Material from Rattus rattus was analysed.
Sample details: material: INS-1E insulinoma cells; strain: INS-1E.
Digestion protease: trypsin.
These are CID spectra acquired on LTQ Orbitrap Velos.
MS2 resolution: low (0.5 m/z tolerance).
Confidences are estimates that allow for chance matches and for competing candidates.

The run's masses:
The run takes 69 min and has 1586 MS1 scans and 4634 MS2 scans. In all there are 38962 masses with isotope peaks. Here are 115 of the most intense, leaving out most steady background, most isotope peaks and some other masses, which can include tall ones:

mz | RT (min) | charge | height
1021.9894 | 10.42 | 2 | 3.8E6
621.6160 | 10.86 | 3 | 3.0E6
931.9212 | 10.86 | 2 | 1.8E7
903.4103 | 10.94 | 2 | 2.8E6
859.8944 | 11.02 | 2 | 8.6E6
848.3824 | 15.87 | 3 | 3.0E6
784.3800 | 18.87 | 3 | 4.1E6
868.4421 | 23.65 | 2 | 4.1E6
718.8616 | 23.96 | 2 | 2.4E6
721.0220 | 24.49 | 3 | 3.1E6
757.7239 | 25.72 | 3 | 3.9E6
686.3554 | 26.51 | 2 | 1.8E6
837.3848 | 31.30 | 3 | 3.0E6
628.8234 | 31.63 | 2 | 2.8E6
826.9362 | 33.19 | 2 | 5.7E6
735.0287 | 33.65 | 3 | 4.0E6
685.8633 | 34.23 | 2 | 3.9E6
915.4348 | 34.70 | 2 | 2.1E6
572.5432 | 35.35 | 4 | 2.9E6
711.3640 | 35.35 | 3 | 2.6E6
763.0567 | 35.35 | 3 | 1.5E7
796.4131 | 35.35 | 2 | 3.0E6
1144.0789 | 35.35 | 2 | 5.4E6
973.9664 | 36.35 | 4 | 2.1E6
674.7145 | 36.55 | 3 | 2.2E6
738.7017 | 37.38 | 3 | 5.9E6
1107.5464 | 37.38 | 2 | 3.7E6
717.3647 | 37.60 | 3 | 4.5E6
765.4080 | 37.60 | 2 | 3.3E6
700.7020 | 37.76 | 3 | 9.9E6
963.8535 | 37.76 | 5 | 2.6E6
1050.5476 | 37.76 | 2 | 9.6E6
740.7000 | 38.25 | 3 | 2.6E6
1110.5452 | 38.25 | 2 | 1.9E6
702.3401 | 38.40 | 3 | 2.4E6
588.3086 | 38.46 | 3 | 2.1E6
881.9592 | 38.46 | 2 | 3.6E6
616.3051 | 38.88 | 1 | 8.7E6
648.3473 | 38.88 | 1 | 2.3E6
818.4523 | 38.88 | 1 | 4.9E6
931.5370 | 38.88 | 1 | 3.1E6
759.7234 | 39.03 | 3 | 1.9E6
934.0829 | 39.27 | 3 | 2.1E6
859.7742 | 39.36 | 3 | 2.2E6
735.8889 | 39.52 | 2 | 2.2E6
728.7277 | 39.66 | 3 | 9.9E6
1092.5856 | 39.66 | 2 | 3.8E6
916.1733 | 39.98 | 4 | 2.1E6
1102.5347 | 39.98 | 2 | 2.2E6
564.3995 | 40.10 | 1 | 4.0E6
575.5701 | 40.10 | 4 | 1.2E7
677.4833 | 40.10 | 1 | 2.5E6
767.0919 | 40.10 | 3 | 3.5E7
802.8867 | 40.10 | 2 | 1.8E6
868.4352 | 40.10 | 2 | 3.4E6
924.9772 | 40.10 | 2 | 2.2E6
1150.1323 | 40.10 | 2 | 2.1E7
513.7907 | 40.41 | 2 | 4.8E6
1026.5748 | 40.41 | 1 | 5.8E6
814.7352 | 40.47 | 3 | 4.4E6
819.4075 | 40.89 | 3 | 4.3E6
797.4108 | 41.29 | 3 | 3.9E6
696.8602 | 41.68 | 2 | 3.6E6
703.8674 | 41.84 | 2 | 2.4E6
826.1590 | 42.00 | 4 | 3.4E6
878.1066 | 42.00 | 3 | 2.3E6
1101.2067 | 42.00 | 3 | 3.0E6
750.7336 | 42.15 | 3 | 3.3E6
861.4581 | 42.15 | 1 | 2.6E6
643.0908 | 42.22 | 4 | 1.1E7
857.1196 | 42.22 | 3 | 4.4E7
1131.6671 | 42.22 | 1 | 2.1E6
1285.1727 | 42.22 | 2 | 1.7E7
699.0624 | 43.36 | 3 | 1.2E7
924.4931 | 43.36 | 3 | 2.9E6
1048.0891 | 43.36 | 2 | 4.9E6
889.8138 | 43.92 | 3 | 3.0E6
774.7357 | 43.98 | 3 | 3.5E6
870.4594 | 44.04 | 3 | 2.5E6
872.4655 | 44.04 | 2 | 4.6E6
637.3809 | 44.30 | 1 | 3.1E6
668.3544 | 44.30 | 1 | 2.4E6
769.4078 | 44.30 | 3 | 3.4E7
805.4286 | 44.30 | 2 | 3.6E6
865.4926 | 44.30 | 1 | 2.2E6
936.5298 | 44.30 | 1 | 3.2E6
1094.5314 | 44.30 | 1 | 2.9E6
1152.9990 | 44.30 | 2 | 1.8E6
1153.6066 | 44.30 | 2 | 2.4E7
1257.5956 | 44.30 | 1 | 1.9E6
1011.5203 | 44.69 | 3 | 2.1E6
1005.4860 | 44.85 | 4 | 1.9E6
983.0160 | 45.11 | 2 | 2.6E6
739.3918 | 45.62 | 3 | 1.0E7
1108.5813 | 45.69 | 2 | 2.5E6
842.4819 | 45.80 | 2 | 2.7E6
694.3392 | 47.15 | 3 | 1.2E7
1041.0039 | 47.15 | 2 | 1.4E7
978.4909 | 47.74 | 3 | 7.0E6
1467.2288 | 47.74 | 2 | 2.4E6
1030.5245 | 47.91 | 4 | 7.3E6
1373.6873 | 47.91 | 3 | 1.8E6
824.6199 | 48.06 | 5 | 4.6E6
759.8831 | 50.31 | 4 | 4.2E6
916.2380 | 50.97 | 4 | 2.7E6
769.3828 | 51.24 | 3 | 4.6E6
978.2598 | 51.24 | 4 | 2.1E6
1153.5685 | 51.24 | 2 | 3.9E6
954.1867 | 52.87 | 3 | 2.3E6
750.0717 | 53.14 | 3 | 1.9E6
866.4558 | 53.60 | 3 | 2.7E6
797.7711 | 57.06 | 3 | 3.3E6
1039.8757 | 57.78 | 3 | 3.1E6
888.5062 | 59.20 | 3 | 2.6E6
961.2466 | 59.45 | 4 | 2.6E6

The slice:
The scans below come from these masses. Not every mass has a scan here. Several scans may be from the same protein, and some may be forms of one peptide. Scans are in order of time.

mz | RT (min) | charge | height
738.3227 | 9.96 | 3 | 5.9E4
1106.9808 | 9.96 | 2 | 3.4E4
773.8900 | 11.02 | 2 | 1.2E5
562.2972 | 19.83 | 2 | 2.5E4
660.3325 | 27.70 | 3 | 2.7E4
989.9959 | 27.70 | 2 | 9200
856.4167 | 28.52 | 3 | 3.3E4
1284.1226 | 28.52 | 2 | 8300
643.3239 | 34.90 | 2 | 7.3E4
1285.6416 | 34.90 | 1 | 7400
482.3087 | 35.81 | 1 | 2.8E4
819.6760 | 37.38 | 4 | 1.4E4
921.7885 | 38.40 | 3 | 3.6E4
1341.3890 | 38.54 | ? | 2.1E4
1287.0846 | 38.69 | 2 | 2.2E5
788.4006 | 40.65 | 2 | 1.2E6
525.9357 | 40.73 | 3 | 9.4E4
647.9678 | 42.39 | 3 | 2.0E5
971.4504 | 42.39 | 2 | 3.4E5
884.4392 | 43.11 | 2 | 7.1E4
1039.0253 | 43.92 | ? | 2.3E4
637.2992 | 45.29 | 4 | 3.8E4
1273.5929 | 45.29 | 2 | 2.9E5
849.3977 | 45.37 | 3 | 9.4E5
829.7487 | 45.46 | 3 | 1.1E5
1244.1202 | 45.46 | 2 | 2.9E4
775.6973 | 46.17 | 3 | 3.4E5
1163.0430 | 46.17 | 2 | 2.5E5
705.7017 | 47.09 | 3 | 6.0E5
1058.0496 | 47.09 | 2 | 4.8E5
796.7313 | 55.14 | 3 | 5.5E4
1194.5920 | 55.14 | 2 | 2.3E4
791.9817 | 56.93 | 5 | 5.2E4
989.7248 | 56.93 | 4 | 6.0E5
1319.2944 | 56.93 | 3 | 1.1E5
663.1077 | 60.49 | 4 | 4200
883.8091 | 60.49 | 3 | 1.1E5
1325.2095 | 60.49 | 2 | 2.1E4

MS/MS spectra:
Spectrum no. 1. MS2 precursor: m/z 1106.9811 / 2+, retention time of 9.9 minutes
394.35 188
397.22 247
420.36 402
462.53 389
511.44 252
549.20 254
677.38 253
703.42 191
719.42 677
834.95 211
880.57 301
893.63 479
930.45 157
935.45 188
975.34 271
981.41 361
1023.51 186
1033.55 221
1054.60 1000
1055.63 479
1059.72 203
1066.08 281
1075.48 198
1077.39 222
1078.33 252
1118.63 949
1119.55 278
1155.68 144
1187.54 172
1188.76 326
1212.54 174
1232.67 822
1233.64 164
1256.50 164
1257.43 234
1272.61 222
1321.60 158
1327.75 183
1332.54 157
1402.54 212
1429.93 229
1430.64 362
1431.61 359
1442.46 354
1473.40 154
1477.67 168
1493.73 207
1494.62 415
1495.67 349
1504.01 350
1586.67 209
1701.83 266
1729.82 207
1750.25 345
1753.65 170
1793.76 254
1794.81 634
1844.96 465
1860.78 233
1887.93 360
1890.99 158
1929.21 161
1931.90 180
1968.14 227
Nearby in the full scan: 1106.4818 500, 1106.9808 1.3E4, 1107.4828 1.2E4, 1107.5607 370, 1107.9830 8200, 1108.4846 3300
Best candidate: (+304.21)-DEQSESDHM(+15.99)DQETVSR
Posterior probability: 99%
Source protein: Protein MON2 homolog (Mon2, D3ZCG3, Rattus norvegicus)
Assignments:
420.36 → b1+
462.53 → y4+
549.20 → b2+
677.38 → b3+
719.42 → y6+
893.63 → b5+
981.41 → y8+
1077.39 → b7-H2O+
1118.63 → y9+
1119.55 → y9+ iso1
1232.67 → b8+
1477.67 → b10-NH3+
1494.62 → b10+
1495.67 → b10+ iso1
1793.76 → y15+

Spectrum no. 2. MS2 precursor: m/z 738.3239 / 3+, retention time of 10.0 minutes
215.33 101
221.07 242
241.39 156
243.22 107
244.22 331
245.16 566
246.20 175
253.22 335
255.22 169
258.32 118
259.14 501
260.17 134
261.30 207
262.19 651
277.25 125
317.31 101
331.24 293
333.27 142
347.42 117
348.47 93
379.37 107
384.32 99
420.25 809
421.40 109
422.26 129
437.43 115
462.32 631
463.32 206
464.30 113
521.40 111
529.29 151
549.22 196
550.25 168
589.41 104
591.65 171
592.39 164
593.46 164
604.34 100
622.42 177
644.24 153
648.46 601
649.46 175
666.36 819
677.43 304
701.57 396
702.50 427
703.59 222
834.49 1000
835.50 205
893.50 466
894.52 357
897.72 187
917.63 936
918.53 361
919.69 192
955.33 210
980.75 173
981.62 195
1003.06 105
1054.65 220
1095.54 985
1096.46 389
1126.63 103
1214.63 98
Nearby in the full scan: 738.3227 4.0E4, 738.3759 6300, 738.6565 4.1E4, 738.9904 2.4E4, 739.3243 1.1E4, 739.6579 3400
Same neutral mass as scan 1, at another charge and at about the same time. Recurring here: that scan's b1+, b2+, b3+, b5+, y4+ and y8+.
Best candidate: (+304.21)-DEQSESDHM(+15.99)DQETVSR
Posterior probability: 99%
Source protein: Protein MON2 homolog (Mon2, D3ZCG3, Rattus norvegicus)
Assignments:
244.22 → y2-H2O+
245.16 → y2-NH3+
262.19 → y2+
420.25 → b1+
421.40 → b1+ iso1
462.32 → y4+
463.32 → y4+ iso1
521.40 → a2+
549.22 → b2+
677.43 → b3+
834.49 → y7+
835.50 → y7+ iso1
893.50 → b5+
897.72 → y15++
981.62 → y8+
1095.54 → b7+
1096.46 → b7+ iso1
1214.63 → b8-H2O+

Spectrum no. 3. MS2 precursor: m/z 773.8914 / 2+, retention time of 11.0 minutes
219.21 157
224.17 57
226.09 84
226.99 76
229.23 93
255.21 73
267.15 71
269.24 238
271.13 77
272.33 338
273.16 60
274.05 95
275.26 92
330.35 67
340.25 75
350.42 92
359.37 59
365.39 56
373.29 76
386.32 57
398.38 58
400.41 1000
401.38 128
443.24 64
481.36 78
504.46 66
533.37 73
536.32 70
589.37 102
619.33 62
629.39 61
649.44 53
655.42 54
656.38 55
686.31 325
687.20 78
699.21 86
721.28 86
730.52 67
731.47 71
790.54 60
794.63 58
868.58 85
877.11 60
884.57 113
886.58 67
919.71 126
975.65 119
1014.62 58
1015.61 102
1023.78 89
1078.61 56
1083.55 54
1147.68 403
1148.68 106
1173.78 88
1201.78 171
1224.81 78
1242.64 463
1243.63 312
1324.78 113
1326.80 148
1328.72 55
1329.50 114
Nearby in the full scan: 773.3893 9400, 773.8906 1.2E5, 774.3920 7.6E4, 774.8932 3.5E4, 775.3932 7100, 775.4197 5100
Best candidate: (+42.01)-ADK(+304.21)EAGGGDAGPR
Posterior probability: 99%
Source protein: Heat shock protein family A (Hsp70) member 12A (Hspa12a, A0ABK0L380, Rattus norvegicus)
Assignments:
229.23 → b2+
255.21 → y2-NH3+
272.33 → y2+
400.41 → y4+
401.38 → y4+ iso1
629.39 → y7+
686.31 → y8+
687.20 → y8+ iso1
790.54 → b4+
868.58 → y10-H2O+
886.58 → y10+
975.65 → b7+
1014.62 → b8-H2O+
1015.61 → b8-NH3+
1147.68 → b9+
1148.68 → b9+ iso1
1201.78 → b10-NH3+

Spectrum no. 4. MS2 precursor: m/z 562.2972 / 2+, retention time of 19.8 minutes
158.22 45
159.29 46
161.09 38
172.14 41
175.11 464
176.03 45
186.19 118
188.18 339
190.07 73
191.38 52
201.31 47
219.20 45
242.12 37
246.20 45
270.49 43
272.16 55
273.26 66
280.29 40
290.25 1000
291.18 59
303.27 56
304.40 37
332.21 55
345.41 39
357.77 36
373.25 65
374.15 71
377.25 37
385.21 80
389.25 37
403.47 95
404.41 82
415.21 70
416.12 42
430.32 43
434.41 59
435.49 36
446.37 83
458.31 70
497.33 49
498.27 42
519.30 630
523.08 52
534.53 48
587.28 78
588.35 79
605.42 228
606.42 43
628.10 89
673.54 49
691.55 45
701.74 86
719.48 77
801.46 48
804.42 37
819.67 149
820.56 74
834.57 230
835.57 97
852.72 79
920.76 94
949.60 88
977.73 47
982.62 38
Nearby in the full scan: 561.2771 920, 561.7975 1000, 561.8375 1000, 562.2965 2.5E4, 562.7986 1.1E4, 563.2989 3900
Best candidate: (+304.21)-VDSIDDR
Posterior probability: 99%
Source protein: Spectrin beta chain (Sptbn1, A6JQC5, Rattus norvegicus)
Assignments:
158.22 → y1-NH3+
175.11 → y1+
273.26 → y2-NH3+
290.25 → y2+
303.27 → y5++
404.41 → b1+
519.30 → b2+
587.28 → y5-H2O+
605.42 → y5+
691.55 → a4+
719.48 → b4+
834.57 → b5+
835.57 → b5+ iso1
949.60 → b6+

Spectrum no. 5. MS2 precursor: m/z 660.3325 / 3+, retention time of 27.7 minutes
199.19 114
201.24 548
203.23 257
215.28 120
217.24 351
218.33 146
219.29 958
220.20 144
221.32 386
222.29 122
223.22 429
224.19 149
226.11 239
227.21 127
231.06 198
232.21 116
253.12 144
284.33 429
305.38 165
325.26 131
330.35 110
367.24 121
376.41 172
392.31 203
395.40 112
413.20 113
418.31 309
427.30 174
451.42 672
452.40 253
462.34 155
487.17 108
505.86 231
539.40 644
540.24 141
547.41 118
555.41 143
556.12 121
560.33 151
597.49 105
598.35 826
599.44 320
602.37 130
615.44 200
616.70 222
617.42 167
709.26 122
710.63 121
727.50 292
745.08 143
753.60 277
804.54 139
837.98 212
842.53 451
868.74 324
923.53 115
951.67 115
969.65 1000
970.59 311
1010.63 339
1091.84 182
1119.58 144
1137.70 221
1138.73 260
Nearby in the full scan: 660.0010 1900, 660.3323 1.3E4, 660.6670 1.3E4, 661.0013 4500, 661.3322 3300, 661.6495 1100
Best candidate: (+304.21)-AYVDDTPADEM(+15.99)K(+304.21)
Posterior probability: 99%
Source protein: Bifunctional glutamate/proline--tRNA ligase (Eprs1, A0A8I6GJ92, Rattus norvegicus)
Assignments:
376.41 → b1+
451.42 → y1+
452.40 → y1+ iso1
505.86 → y6++
539.40 → b2+
540.24 → b2+ iso1
598.35 → y2+
599.44 → y2+ iso1
727.50 → y3+
753.60 → b4+
842.53 → y4+
969.65 → b6+
970.59 → b6+ iso1
1010.63 → y6+
1137.70 → b8+

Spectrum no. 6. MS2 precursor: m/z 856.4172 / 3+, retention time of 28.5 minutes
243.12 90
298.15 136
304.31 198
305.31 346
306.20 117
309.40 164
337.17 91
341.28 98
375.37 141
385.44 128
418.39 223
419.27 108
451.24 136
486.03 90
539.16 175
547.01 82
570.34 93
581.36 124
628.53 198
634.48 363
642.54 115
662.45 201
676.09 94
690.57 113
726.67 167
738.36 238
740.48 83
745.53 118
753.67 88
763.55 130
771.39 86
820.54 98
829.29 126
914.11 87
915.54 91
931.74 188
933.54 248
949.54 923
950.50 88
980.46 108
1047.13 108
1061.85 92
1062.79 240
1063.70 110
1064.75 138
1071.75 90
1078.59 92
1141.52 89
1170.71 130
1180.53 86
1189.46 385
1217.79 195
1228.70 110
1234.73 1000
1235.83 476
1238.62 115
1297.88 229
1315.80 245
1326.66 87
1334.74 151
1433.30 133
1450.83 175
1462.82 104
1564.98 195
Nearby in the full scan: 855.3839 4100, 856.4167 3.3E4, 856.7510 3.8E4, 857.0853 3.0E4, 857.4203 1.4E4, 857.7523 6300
Best candidate: (+304.21)-LQAQTSEGDPGTEGEEGTTTVR
Posterior probability: 90%
Source protein: RNA methyltransferase (Mepce, G3V656, Rattus norvegicus)
Assignments:
375.37 → y3+
418.39 → b1+
581.36 → y11-H2O++
634.48 → y6+
745.53 → b4+ or b12++
753.67 → y15++
763.55 → y7+
915.54 → b6-H2O+
933.54 → b6+
949.54 → y9+
950.50 → y9+ iso1
1062.79 → b7+
1063.70 → b7+ iso1
1078.59 → y10+
1217.79 → b9-NH3+
1234.73 → b9+
1235.83 → b9+ iso1

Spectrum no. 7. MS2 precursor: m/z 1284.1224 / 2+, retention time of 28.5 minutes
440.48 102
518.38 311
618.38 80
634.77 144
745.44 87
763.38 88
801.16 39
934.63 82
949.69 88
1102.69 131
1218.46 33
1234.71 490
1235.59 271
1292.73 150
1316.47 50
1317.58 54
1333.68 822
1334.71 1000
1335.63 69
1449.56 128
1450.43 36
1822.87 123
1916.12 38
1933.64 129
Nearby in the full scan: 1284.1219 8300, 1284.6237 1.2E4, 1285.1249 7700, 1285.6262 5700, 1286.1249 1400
The same neutral mass as scan 6, in a different charge state and at about the same time. Shared peaks include scan 6's b9+, y7+ and y9+.
Best candidate: (+304.21)-LQAQTSEGDPGTEGEEGTTTVR
Posterior probability: 90%
Source protein: RNA methyltransferase (Mepce, G3V656, Rattus norvegicus)
Assignments:
518.38 → a2+
745.44 → b4+
763.38 → y7+
949.69 → y9+
1102.69 → b8-NH3+
1218.46 → y12-H2O+
1234.71 → b9+
1235.59 → b9+ iso1
1316.47 → y13-NH3+
1333.68 → y13+
1822.87 → y18+
1916.12 → b16-H2O+
1933.64 → b16+ or y19-NH3+

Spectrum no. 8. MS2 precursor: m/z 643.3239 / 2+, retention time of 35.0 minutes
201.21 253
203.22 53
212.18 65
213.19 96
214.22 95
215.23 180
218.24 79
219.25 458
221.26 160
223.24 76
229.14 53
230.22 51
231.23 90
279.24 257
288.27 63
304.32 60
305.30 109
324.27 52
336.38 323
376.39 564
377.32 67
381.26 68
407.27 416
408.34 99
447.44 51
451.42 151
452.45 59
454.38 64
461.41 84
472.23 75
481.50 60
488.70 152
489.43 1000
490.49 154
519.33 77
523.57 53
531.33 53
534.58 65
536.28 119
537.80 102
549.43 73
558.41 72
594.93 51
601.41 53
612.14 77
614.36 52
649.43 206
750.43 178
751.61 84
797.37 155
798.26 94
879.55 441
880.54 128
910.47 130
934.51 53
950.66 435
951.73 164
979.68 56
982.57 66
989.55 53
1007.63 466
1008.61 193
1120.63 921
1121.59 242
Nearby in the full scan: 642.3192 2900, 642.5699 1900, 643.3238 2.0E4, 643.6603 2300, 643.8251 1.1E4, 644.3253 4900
Best candidate: (+304.21)-AIC(+57.02)TEAGLM(+15.99)
Posterior probability: 99%
Source protein: 26S proteasome regulatory subunit 4 (Psmc1, P62193, Rattus norvegicus)
Assignments:
279.24 → y2+
336.38 → y3+
376.39 → b1+
377.32 → b1+ iso1
407.27 → y4+
408.34 → y4+ iso1
461.41 → a2+
489.43 → b2+
490.49 → b2+ iso1
536.28 → y5+
649.43 → b3+
750.43 → b4+
751.61 → b4+ iso1
797.37 → y7+
798.26 → y7+ iso1
879.55 → b5+
880.54 → b5+ iso1
910.47 → y8+
950.66 → b6+
951.73 → b6+ iso1
979.68 → a7+
989.55 → b7-H2O+
1007.63 → b7+
1008.61 → b7+ iso1
1120.63 → b8+
1121.59 → b8+ iso1

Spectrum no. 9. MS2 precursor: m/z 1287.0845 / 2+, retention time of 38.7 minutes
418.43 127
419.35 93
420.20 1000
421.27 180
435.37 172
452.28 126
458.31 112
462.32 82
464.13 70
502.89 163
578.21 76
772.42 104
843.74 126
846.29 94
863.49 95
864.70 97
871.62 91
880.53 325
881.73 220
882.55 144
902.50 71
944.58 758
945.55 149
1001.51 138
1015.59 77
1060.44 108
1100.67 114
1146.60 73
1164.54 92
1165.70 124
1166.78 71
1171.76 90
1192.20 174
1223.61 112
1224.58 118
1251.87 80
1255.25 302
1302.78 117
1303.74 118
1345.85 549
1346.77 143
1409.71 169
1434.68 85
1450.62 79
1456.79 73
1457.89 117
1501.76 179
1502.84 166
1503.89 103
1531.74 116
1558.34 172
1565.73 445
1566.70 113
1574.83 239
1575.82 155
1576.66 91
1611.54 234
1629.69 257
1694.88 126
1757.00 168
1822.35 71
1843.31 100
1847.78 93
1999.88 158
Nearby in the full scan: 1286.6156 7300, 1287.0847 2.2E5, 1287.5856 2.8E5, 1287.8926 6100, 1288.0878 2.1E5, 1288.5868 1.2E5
Best candidate: (+304.21)-DMGEM(+31.99)VTQGQTDAQYM(+15.99)FLR
Posterior probability: 30%
Other candidates: (+304.21)-DM(+31.99)GEMVTQGQTDAQYM(+15.99)FLR, 5%
The site of the modification is ambiguous.
Source protein: Spectrin beta chain (Sptbn1, A6JQC5, Rattus norvegicus), if the peptide is right
Assignments (first sequence):
418.43 → y3-NH3+
420.20 → b1+
421.27 → b1+ iso1
435.37 → y3+
944.58 → y7+
945.55 → y7+ iso1
1100.67 → b7+
1345.85 → y11+
1346.77 → y11+ iso1
1456.79 → y12-NH3+
1574.83 → y13+
1575.82 → y13+ iso1
1629.69 → b12+

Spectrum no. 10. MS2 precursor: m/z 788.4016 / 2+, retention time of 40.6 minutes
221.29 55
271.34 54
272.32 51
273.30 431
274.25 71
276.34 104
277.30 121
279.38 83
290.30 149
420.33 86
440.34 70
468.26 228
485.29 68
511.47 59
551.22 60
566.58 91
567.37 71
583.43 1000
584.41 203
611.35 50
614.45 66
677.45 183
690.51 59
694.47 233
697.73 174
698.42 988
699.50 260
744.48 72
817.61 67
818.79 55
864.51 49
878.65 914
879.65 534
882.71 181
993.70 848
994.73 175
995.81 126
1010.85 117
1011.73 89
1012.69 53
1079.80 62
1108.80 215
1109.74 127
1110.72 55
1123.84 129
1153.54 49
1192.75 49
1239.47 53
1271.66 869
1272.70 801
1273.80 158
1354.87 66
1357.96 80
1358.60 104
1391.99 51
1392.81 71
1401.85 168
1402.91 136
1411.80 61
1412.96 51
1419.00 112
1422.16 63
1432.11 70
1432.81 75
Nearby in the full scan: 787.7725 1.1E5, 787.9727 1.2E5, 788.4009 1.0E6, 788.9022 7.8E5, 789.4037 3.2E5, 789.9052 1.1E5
Best candidate: (+304.21)-YDDAIQLYDR
Posterior probability: 99%
Source protein: ER membrane protein complex subunit 2 (Emc2, B0BNG0, Rattus norvegicus)
Assignments:
273.30 → y2-NH3+
290.30 → y2+
440.34 → a1+
566.58 → y4+
583.43 → b2+
584.41 → b2+ iso1
677.45 → y5-NH3+
694.47 → y5+
698.42 → b3+
699.50 → b3+ iso1
864.51 → b5-H2O+
878.65 → y7+
879.65 → y7+ iso1
882.71 → b5+
993.70 → y8+
994.73 → y8+ iso1
1108.80 → y9+
1109.74 → y9+ iso1
1123.84 → b7+
1401.85 → b9+
1402.91 → b9+ iso1

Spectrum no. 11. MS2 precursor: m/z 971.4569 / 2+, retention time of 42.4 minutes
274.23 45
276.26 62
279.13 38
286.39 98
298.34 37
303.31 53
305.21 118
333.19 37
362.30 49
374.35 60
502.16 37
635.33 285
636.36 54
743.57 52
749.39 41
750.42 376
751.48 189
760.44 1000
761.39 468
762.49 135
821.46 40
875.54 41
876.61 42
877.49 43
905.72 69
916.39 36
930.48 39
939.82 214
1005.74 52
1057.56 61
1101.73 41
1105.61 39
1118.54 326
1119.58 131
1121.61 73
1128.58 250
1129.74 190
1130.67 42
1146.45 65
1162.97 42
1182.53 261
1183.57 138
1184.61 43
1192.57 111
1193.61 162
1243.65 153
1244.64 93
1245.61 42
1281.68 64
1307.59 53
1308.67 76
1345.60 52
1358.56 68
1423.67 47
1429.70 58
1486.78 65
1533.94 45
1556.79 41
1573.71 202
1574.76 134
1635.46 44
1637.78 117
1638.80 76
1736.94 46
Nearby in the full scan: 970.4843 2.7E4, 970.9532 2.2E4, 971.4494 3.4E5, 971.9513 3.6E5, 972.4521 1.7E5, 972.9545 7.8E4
Best candidate: (+304.21)-SQDDAM(+15.99)VDYFFQR
Posterior probability: 90%
Source protein: Pumilio homolog 1 (Pum1, A6ISP6, Rattus norvegicus)
Assignments:
303.31 → y2+
635.33 → b3+
636.36 → b3+ iso1
750.42 → b4+
751.48 → b4+ iso1
760.44 → y5+
761.39 → y5+ iso1
821.46 → b5+
875.54 → y6+
1121.61 → y8+
1182.53 → b8+
1183.57 → b8+ iso1
1192.57 → y9+
1307.59 → y10+
1345.60 → b9+

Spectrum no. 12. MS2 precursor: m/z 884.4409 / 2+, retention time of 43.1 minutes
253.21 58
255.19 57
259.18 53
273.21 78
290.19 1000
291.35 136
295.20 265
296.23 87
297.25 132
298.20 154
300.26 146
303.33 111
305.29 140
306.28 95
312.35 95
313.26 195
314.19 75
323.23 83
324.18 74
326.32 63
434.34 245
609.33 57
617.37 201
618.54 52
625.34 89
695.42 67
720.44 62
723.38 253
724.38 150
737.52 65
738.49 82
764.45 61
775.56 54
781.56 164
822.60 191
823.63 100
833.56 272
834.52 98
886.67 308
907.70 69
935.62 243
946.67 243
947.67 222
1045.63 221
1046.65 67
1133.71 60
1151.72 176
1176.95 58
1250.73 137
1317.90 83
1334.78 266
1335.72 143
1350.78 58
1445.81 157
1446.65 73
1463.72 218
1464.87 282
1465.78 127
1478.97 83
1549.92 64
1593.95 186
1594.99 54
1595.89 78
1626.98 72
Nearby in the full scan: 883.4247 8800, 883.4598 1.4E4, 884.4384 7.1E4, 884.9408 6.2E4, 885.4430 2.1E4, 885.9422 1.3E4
Best candidate: (+304.21)-EC(+57.02)EVLSEVVEDR
Posterior probability: 99%
Source protein: Serine dehydratase-like (Sdsl, A0A6N3IN21, Rattus norvegicus)
Assignments:
273.21 → y2-NH3+
290.19 → y2+
434.34 → b1+
617.37 → y5+
618.54 → y5+ iso1
695.42 → a3+
723.38 → b3+
724.38 → b3+ iso1
822.60 → b4+
823.63 → b4+ iso1
833.56 → y7+
834.52 → y7+ iso1
907.70 → a5+
935.62 → b5+
946.67 → y8+
1045.63 → y9+
1046.65 → y9+ iso1
1133.71 → b7-H2O+
1151.72 → b7+
1250.73 → b8+
1334.78 → y11+
1335.72 → y11+ iso1
1478.97 → b10+
1593.95 → b11+
1594.99 → b11+ iso1

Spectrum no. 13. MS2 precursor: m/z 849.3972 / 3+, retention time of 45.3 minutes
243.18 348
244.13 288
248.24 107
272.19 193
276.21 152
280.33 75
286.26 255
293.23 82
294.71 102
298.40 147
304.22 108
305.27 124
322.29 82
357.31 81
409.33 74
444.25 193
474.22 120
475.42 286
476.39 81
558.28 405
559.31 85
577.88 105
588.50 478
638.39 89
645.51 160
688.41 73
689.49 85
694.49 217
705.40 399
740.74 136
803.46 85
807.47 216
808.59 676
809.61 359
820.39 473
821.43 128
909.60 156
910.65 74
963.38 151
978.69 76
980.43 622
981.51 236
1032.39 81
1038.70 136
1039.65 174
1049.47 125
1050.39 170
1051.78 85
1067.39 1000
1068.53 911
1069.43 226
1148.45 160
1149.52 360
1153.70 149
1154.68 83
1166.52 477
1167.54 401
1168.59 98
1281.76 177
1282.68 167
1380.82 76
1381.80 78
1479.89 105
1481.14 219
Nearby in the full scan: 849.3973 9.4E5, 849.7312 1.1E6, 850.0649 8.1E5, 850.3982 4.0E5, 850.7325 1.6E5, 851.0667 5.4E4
Best candidate: (+304.21)-GILGYTEDQVVSC(+57.02)DFNSNSH
Posterior probability: 99%
Source protein: Glyceraldehyde-3-phosphate dehydrogenase (Gapdh, P04797, Rattus norvegicus)
Assignments:
243.18 → y2+
357.31 → y3+
444.25 → y4+
475.42 → b2+
476.39 → b2+ iso1
558.28 → y5+
559.31 → y5+ iso1
588.50 → b3+
645.51 → b4+
705.40 → y6+
740.74 → b11++
803.46 → y7-NH3+
808.59 → b5+
809.61 → b5+ iso1
820.39 → y7+
821.43 → y7+ iso1
909.60 → b6+
910.65 → b6+ iso1
963.38 → y8-NH3+
980.43 → y8+
981.51 → y8+ iso1
1038.70 → b7+
1049.47 → y9-H2O+
1050.39 → y9-NH3+
1067.39 → y9+
1149.52 → y10-NH3+
1153.70 → b8+
1154.68 → b8+ iso1
1166.52 → y10+
1167.54 → y10+ iso1
1281.76 → b9+
1282.68 → b9+ iso1
1380.82 → b10+
1381.80 → b10+ iso1
1479.89 → b11+

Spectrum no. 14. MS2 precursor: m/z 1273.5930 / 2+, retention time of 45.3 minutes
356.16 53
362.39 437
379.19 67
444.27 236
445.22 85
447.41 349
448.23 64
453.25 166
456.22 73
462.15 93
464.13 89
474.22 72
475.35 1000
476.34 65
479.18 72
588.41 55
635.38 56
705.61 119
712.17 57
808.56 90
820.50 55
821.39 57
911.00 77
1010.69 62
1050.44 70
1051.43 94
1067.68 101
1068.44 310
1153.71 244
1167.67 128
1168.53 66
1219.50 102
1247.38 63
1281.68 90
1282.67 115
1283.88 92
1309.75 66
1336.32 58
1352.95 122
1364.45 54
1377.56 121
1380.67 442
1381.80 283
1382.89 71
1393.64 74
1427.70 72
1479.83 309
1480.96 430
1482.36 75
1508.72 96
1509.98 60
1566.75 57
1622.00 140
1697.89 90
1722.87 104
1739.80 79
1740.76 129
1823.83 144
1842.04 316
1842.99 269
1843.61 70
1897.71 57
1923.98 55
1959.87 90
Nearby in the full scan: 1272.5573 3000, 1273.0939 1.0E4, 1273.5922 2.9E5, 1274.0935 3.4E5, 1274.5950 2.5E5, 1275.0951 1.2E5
Same neutral mass as scan 13, in a different charge state and at about the same time. Shared peaks include that scan's b8+, b9+, b10+, b11+, y4+, y6+, y7+ and y9+.
Best candidate: (+304.21)-GILGYTEDQVVSC(+57.02)DFNSNSH
Posterior probability: 99%
Source protein: Glyceraldehyde-3-phosphate dehydrogenase (Gapdh, P04797, Rattus norvegicus)
Assignments:
362.39 → b1+
444.27 → y4+
445.22 → y4+ iso1
447.41 → a2+
475.35 → b2+
476.34 → b2+ iso1
588.41 → b3+
705.61 → y6+
808.56 → b5+
820.50 → y7+
1010.69 → a7+
1050.44 → y9-NH3+
1067.68 → y9+
1153.71 → b8+
1281.68 → b9+
1380.67 → b10+
1381.80 → b10+ iso1
1393.64 → y12+
1479.83 → b11+
1508.72 → y13+
1566.75 → b12+
1823.83 → b14-H2O+
1842.04 → b14+
1842.99 → b14+ iso1

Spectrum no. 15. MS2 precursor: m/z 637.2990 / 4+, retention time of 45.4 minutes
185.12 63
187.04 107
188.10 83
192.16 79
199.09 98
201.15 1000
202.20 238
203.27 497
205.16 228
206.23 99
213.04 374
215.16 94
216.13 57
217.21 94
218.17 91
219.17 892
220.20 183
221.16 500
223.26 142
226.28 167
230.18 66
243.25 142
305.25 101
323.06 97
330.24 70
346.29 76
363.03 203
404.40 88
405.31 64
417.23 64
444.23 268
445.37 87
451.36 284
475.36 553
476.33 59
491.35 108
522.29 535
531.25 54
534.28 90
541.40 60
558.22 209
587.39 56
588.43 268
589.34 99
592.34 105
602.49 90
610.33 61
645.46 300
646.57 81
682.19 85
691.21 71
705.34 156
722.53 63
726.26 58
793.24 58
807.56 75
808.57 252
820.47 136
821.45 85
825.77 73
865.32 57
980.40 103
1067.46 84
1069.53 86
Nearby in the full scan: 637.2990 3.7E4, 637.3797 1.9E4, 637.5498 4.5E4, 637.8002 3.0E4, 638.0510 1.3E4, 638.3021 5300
The same neutral mass as scan 13, at another charge and at about the same time. Shared peaks include scan 13's b5+, y2+, y4+, y5+, y6+, y7+, y8+ and y9+.
Best candidate: (+304.21)-GILGYTEDQVVSC(+57.02)DFNSNSH
Posterior probability: 99%
Source protein: Glyceraldehyde-3-phosphate dehydrogenase (Gapdh, P04797, Rattus norvegicus)
Assignments:
243.25 → y2+
444.23 → y4+
445.37 → y4+ iso1
475.36 → b2+
476.33 → b2+ iso1
534.28 → y9++
558.22 → y5+
588.43 → b3+
589.34 → b3+ iso1
645.46 → b4+
646.57 → b4+ iso1
705.34 → y6+
808.57 → b5+
820.47 → y7+
821.45 → y7+ iso1
980.40 → y8+
1067.46 → y9+

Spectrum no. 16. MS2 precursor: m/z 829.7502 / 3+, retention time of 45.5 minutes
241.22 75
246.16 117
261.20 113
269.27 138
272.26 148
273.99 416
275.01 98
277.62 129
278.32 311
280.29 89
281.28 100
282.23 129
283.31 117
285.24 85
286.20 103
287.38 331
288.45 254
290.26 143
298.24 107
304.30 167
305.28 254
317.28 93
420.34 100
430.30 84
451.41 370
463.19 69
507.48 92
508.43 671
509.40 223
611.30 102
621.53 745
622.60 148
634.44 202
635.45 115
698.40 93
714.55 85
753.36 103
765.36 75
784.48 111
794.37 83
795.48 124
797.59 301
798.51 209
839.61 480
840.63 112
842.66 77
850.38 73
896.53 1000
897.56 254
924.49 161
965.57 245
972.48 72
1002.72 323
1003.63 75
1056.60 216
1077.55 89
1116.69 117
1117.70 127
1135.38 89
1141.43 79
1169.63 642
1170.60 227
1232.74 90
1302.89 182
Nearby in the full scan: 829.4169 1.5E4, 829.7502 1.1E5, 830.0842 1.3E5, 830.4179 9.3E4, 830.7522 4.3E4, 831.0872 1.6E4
Best candidate: (+304.21)-DVDYVC(+57.02)ISDNYW(+31.99)LGK(+304.21)
Posterior probability: 90%
Source protein: Cytosolic non-specific dipeptidase (Cndp2, Q6Q0N1, Rattus norvegicus)
Assignments:
420.34 → b1+
451.41 → y1+
508.43 → y2+
509.40 → y2+ iso1
621.53 → y3+
622.60 → y3+ iso1
634.44 → b3+
797.59 → b4+
839.61 → y4+
840.63 → y4+ iso1
896.53 → b5+
897.56 → b5+ iso1
1002.72 → y5+
1003.63 → y5+ iso1
1056.60 → b6+
1116.69 → y6+
1169.63 → b7+
1170.60 → b7+ iso1

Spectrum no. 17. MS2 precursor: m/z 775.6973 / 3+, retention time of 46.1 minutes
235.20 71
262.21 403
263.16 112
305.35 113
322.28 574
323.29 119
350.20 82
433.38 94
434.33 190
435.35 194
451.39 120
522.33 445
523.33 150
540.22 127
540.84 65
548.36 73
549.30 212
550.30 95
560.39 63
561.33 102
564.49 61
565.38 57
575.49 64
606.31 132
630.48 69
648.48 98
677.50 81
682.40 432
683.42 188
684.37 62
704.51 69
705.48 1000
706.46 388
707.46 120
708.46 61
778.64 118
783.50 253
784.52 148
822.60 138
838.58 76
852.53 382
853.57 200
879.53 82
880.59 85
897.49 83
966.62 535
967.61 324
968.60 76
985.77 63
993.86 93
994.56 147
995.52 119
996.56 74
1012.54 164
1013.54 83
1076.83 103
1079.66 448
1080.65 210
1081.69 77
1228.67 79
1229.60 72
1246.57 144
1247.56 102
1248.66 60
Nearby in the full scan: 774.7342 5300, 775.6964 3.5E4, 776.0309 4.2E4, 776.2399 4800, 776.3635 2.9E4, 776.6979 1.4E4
Best candidate: (+304.21)-EDGVFNISM(+15.99)DNTC(+57.02)SLFR
Posterior probability: 99%
Source protein: GMP synthase [glutamine-hydrolyzing] (Gmps, Q4V7C6, Rattus norvegicus)
Assignments:
322.28 → y2+
434.33 → b1+
435.35 → y3+
522.33 → y4+
523.33 → y4+ iso1
549.30 → b2+
550.30 → b2+ iso1
606.31 → b3+
648.48 → b9-H2O++
677.50 → a4+
682.40 → y5+
683.42 → y5+ iso1
705.48 → b4+
706.46 → b4+ iso1
783.50 → y6+
784.52 → y6+ iso1
822.60 → b12++
852.53 → b5+
853.57 → b5+ iso1
879.53 → y7-H2O+
897.49 → y7+
966.62 → b6+
967.61 → b6+ iso1
994.56 → y8-H2O+
995.52 → y8-H2O+ iso1
1012.54 → y8+
1013.54 → y8+ iso1
1079.66 → b7+
1080.65 → b7+ iso1
1228.67 → y10-H2O+
1246.57 → y10+
1247.56 → y10+ iso1

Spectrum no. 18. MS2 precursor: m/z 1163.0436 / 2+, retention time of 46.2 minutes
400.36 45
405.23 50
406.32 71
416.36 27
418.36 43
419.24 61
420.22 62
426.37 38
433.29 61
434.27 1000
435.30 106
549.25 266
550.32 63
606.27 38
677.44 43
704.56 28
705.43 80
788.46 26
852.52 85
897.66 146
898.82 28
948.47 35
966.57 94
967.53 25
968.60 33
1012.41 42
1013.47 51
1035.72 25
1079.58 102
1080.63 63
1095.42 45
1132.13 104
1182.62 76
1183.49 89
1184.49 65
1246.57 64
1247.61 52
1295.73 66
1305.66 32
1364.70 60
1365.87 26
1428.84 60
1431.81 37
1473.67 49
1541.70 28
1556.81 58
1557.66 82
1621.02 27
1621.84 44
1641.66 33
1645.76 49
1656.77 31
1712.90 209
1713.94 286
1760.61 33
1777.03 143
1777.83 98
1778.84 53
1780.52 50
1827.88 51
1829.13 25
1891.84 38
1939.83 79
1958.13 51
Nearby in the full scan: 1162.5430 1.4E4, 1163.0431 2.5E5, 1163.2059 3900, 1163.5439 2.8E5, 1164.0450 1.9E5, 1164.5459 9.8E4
Same neutral mass as scan 17, at another charge and at about the same time. Shared peaks include that scan's b4+, b5+, b6+, b7+, y3+, y7+, y8+ and y10+.
Best candidate: (+304.21)-EDGVFNISM(+15.99)DNTC(+57.02)SLFR
Posterior probability: 99%
Source protein: GMP synthase [glutamine-hydrolyzing] (Gmps, Q4V7C6, Rattus norvegicus)
Assignments:
406.32 → a1+
418.36 → y3-NH3+
434.27 → b1+
435.30 → y3+
549.25 → b2+
550.32 → b2+ iso1
606.27 → b3+
677.44 → a4+
705.43 → b4+
852.52 → b5+
897.66 → y7+
898.82 → y7+ iso1
948.47 → b6-H2O+
966.57 → b6+
967.53 → b6+ iso1
1012.41 → y8+
1079.58 → b7+
1080.63 → b7+ iso1
1246.57 → y10+
1247.61 → y10+ iso1
1295.73 → b9-H2O+
1428.84 → b10+
1473.67 → y12+
1777.03 → y15+
1891.84 → y16+

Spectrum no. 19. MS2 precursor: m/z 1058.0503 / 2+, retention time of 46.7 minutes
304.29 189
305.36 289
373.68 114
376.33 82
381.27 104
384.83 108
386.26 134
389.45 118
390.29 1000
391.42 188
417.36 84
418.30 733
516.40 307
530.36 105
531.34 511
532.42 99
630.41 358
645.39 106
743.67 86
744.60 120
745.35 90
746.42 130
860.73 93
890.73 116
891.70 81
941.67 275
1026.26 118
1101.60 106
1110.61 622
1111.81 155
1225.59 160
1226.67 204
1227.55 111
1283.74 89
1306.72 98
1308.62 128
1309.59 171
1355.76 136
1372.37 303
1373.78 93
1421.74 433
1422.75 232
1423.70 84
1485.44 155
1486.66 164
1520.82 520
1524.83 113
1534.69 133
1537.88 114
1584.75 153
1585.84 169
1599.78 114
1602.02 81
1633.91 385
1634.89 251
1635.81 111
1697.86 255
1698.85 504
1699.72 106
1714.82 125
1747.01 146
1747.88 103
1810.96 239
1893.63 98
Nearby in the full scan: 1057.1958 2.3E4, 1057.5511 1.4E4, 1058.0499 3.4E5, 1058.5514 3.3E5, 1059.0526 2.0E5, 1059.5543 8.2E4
Best candidate: (+304.21)-IIVIM(+15.99)DSYDNDLVER
Posterior probability: 99%
Source protein: Long-chain-fatty-acid--CoA ligase 1 (Acsl1, P18163, Rattus norvegicus)
Assignments:
304.29 → y2+
386.26 → y3-NH3+
390.29 → a1+
418.30 → b1+
516.40 → y4+
531.34 → b2+
532.42 → b2+ iso1
630.41 → b3+
743.67 → b4+
890.73 → b5+
891.70 → b5+ iso1
1110.61 → y9+
1225.59 → y10+
1372.37 → y11+
1584.75 → y13+
1585.84 → y13+ iso1
1599.78 → b11+
1697.86 → y14+

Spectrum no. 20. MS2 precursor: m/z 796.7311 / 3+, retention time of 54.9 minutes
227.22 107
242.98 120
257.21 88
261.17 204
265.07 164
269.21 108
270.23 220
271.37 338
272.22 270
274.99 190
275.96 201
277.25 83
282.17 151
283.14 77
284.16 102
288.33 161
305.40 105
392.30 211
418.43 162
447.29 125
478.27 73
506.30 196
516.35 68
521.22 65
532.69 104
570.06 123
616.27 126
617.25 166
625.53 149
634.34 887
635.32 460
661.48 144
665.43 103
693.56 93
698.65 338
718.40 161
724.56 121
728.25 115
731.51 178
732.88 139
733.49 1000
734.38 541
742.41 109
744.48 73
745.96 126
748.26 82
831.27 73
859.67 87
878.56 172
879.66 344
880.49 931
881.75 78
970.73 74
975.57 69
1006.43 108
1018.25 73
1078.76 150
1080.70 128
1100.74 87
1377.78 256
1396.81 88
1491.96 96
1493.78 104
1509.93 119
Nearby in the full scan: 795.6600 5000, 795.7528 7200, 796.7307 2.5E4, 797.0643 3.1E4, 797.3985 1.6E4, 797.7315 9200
Best candidate: (+304.21)-ILEAFAEDDSLFVQNC(+57.02)GR
Posterior probability: 99%
Source protein: Phosphatidylinositol 3,4,5-trisphosphate-dependent Rac exchanger 1 protein (Prex1, A0A8I6GLR6, Rattus norvegicus)
Assignments:
392.30 → y3+
418.43 → b1+
506.30 → y4+
616.27 → y5-H2O+
617.25 → y5-NH3+
634.34 → y5+
635.32 → y5+ iso1
698.65 → b10++
731.51 → b4+
733.49 → y6+
734.38 → y6+ iso1
745.96 → b11-H2O++
878.56 → b5+
880.49 → y7+
975.57 → y8-H2O+
1078.76 → b7+
1080.70 → y9+
1377.78 → b10-H2O+

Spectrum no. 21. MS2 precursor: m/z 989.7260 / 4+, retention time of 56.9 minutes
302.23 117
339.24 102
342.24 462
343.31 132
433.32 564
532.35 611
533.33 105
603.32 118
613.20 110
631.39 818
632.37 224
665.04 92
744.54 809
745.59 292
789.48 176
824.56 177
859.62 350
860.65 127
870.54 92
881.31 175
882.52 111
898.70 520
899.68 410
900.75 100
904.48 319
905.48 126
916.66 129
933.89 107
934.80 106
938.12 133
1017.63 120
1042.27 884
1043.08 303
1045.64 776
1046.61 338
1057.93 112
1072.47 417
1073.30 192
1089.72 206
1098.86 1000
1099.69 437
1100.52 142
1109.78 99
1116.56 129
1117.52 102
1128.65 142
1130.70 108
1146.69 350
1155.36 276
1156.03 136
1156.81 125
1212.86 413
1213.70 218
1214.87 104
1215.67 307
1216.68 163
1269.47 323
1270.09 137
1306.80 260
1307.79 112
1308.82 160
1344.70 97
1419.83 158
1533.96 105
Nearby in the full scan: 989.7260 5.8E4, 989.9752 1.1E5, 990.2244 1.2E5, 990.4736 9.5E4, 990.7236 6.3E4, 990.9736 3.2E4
Best candidate: (+304.21)-QVVIDGETC(+57.02)LLDILDTAGQEEYSAM(+15.99)RDQYM(+15.99)R
Posterior probability: 99%
Source protein: GTPase KRas (Kras, P08644, Rattus norvegicus) (or a close relative)
Assignments:
433.32 → b1+
532.35 → b2+
533.33 → b2+ iso1
613.20 → y4+
631.39 → b3+
632.37 → b3+ iso1
744.54 → b4+
745.59 → b4+ iso1
859.62 → b5+
860.65 → b5+ iso1
916.66 → b6+
933.89 → y15++
1017.63 → a7+
1042.27 → y17++
1045.64 → b7+ or b16++
1089.72 → y18-H2O++
1098.86 → y18++
1109.78 → b18++
1128.65 → b8-H2O+
1146.69 → b8+
1155.36 → y19++
1212.86 → y20++
1269.47 → y21++
1306.80 → b9+
1307.79 → b9+ iso1
1419.83 → b10+

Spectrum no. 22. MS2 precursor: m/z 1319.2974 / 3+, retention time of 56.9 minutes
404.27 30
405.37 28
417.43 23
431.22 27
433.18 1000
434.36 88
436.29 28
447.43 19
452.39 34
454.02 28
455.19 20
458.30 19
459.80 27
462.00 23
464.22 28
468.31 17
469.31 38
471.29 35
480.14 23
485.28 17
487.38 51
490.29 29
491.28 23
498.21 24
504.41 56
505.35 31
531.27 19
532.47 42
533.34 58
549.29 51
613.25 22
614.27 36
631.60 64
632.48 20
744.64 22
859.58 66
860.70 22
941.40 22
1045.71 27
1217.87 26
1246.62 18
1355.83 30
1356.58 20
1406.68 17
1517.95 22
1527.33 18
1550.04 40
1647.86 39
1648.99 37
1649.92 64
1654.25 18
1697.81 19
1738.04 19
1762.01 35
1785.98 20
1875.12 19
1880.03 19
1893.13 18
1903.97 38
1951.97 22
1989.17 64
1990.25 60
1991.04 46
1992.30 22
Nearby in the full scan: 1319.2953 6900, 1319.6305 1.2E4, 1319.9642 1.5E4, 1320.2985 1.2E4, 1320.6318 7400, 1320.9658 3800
Best candidate: (+304.21)-QVVIDGETC(+57.02)LLDILDTAGQEEYSAM(+31.99)RDQYMR
Posterior probability: 30%
Source protein: GTPase KRas (Kras, P08644, Rattus norvegicus) (or a close relative), if the peptide is right
Assignments:
433.18 → b1+
434.36 → b1+ iso1
469.31 → y3+
504.41 → a2+
532.47 → b2+
631.60 → b3+
632.48 → b3+ iso1
744.64 → b4+
859.58 → b5+
860.70 → b5+ iso1
1647.86 → b12+
1648.99 → b12+ iso1
1989.17 → b15+
1990.25 → b15+ iso1

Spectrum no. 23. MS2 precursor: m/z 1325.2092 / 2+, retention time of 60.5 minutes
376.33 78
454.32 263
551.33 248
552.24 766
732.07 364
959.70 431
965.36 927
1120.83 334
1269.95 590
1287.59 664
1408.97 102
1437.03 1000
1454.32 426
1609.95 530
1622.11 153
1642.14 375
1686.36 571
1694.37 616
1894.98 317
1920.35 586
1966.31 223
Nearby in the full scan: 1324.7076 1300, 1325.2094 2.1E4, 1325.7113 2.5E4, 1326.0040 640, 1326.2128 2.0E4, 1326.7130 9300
Best candidate: (+304.21)-ALQLLDEVLHTM(+15.99)PIADPQPLD
Posterior probability: 90%
Source protein: Mothers against decapentaplegic homolog 4 (Smad4, O70437, Rattus norvegicus)
Assignments:
376.33 → b1+
454.32 → y4-H2O+
551.33 → y5-H2O+
965.36 → y9+
1408.97 → a10+
1437.03 → b10+
1894.98 → b14+
1920.35 → y17+
1966.31 → b15+

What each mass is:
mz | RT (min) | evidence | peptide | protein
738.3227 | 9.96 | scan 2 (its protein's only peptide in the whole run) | (+304.21)-DEQSESDHM(+15.99)DQETVSR | Mon2 (rests on one peptide)
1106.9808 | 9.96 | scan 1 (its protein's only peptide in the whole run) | (+304.21)-DEQSESDHM(+15.99)DQETVSR | Mon2 (rests on one peptide)
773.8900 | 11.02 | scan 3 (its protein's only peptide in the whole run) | (+42.01)-ADK(+304.21)EAGGGDAGPR | Hspa12a (rests on one peptide)
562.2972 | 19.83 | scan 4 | (+304.21)-VDSIDDR | Sptbn1
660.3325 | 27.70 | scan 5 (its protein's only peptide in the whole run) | (+304.21)-AYVDDTPADEM(+15.99)K(+304.21) | Eprs1 (rests on one peptide)
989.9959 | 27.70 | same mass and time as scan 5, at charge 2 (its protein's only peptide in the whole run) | (+304.21)-AYVDDTPADEM(+15.99)K(+304.21) | Eprs1 (rests on one peptide)
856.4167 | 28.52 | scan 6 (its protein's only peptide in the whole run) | (+304.21)-LQAQTSEGDPGTEGEEGTTTVR | Mepce (rests on one peptide)
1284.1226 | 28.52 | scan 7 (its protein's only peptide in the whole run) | (+304.21)-LQAQTSEGDPGTEGEEGTTTVR | Mepce (rests on one peptide)
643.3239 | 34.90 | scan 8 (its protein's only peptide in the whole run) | (+304.21)-AIC(+57.02)TEAGLM(+15.99) | Psmc1 (rests on one peptide)
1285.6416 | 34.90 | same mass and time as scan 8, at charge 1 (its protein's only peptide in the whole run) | (+304.21)-AIC(+57.02)TEAGLM(+15.99) | Psmc1 (rests on one peptide)
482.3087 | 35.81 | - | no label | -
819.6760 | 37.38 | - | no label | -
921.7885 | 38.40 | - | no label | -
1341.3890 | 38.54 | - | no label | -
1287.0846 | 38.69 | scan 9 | (+304.21)-DMGEM(+31.99)VTQGQTDAQYM(+15.99)FLR (only a guess) | Sptbn1, if the peptide is right
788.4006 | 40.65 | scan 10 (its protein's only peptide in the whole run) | (+304.21)-YDDAIQLYDR | Emc2 (rests on one peptide)
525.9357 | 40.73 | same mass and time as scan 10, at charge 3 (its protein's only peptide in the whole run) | (+304.21)-YDDAIQLYDR | Emc2 (rests on one peptide)
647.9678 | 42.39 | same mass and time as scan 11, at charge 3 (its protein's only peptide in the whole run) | (+304.21)-SQDDAM(+15.99)VDYFFQR | Pum1 (rests on one peptide)
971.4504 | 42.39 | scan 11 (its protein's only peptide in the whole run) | (+304.21)-SQDDAM(+15.99)VDYFFQR | Pum1 (rests on one peptide)
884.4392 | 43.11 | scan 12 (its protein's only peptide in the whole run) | (+304.21)-EC(+57.02)EVLSEVVEDR | Sdsl (rests on one peptide)
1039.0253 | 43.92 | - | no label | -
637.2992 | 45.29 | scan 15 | (+304.21)-GILGYTEDQVVSC(+57.02)DFNSNSH | Gapdh
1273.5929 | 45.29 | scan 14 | (+304.21)-GILGYTEDQVVSC(+57.02)DFNSNSH | Gapdh
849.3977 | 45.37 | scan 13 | (+304.21)-GILGYTEDQVVSC(+57.02)DFNSNSH | Gapdh
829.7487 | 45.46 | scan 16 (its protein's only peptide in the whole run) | (+304.21)-DVDYVC(+57.02)ISDNYW(+31.99)LGK(+304.21) | Cndp2 (rests on one peptide)
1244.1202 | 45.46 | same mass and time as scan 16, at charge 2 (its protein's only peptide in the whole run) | (+304.21)-DVDYVC(+57.02)ISDNYW(+31.99)LGK(+304.21) | Cndp2 (rests on one peptide)
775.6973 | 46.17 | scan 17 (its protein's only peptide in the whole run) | (+304.21)-EDGVFNISM(+15.99)DNTC(+57.02)SLFR | Gmps (rests on one peptide)
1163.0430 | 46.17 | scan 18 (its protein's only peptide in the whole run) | (+304.21)-EDGVFNISM(+15.99)DNTC(+57.02)SLFR | Gmps (rests on one peptide)
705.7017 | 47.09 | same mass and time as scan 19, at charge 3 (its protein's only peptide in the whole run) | (+304.21)-IIVIM(+15.99)DSYDNDLVER | Acsl1 (rests on one peptide)
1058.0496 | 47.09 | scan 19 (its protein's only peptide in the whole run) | (+304.21)-IIVIM(+15.99)DSYDNDLVER | Acsl1 (rests on one peptide)
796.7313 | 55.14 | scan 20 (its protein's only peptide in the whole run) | (+304.21)-ILEAFAEDDSLFVQNC(+57.02)GR | Prex1 (rests on one peptide)
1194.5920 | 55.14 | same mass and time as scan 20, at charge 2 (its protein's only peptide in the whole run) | (+304.21)-ILEAFAEDDSLFVQNC(+57.02)GR | Prex1 (rests on one peptide)
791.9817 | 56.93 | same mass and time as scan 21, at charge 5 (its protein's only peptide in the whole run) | (+304.21)-QVVIDGETC(+57.02)LLDILDTAGQEEYSAM(+15.99)RDQYM(+15.99)R | Kras (or a close relative) (rests on one peptide)
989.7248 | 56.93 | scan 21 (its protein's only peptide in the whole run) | (+304.21)-QVVIDGETC(+57.02)LLDILDTAGQEEYSAM(+15.99)RDQYM(+15.99)R | Kras (or a close relative) (rests on one peptide)
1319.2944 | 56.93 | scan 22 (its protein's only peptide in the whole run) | (+304.21)-QVVIDGETC(+57.02)LLDILDTAGQEEYSAM(+31.99)RDQYMR (only a guess) | Kras (or a close relative), if the peptide is right (rests on one peptide)
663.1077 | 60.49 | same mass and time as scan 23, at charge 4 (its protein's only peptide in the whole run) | (+304.21)-ALQLLDEVLHTM(+15.99)PIADPQPLD | Smad4 (rests on one peptide)
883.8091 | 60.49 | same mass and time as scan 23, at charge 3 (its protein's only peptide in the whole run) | (+304.21)-ALQLLDEVLHTM(+15.99)PIADPQPLD | Smad4 (rests on one peptide)
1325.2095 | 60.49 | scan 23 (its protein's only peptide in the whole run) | (+304.21)-ALQLLDEVLHTM(+15.99)PIADPQPLD | Smad4 (rests on one peptide)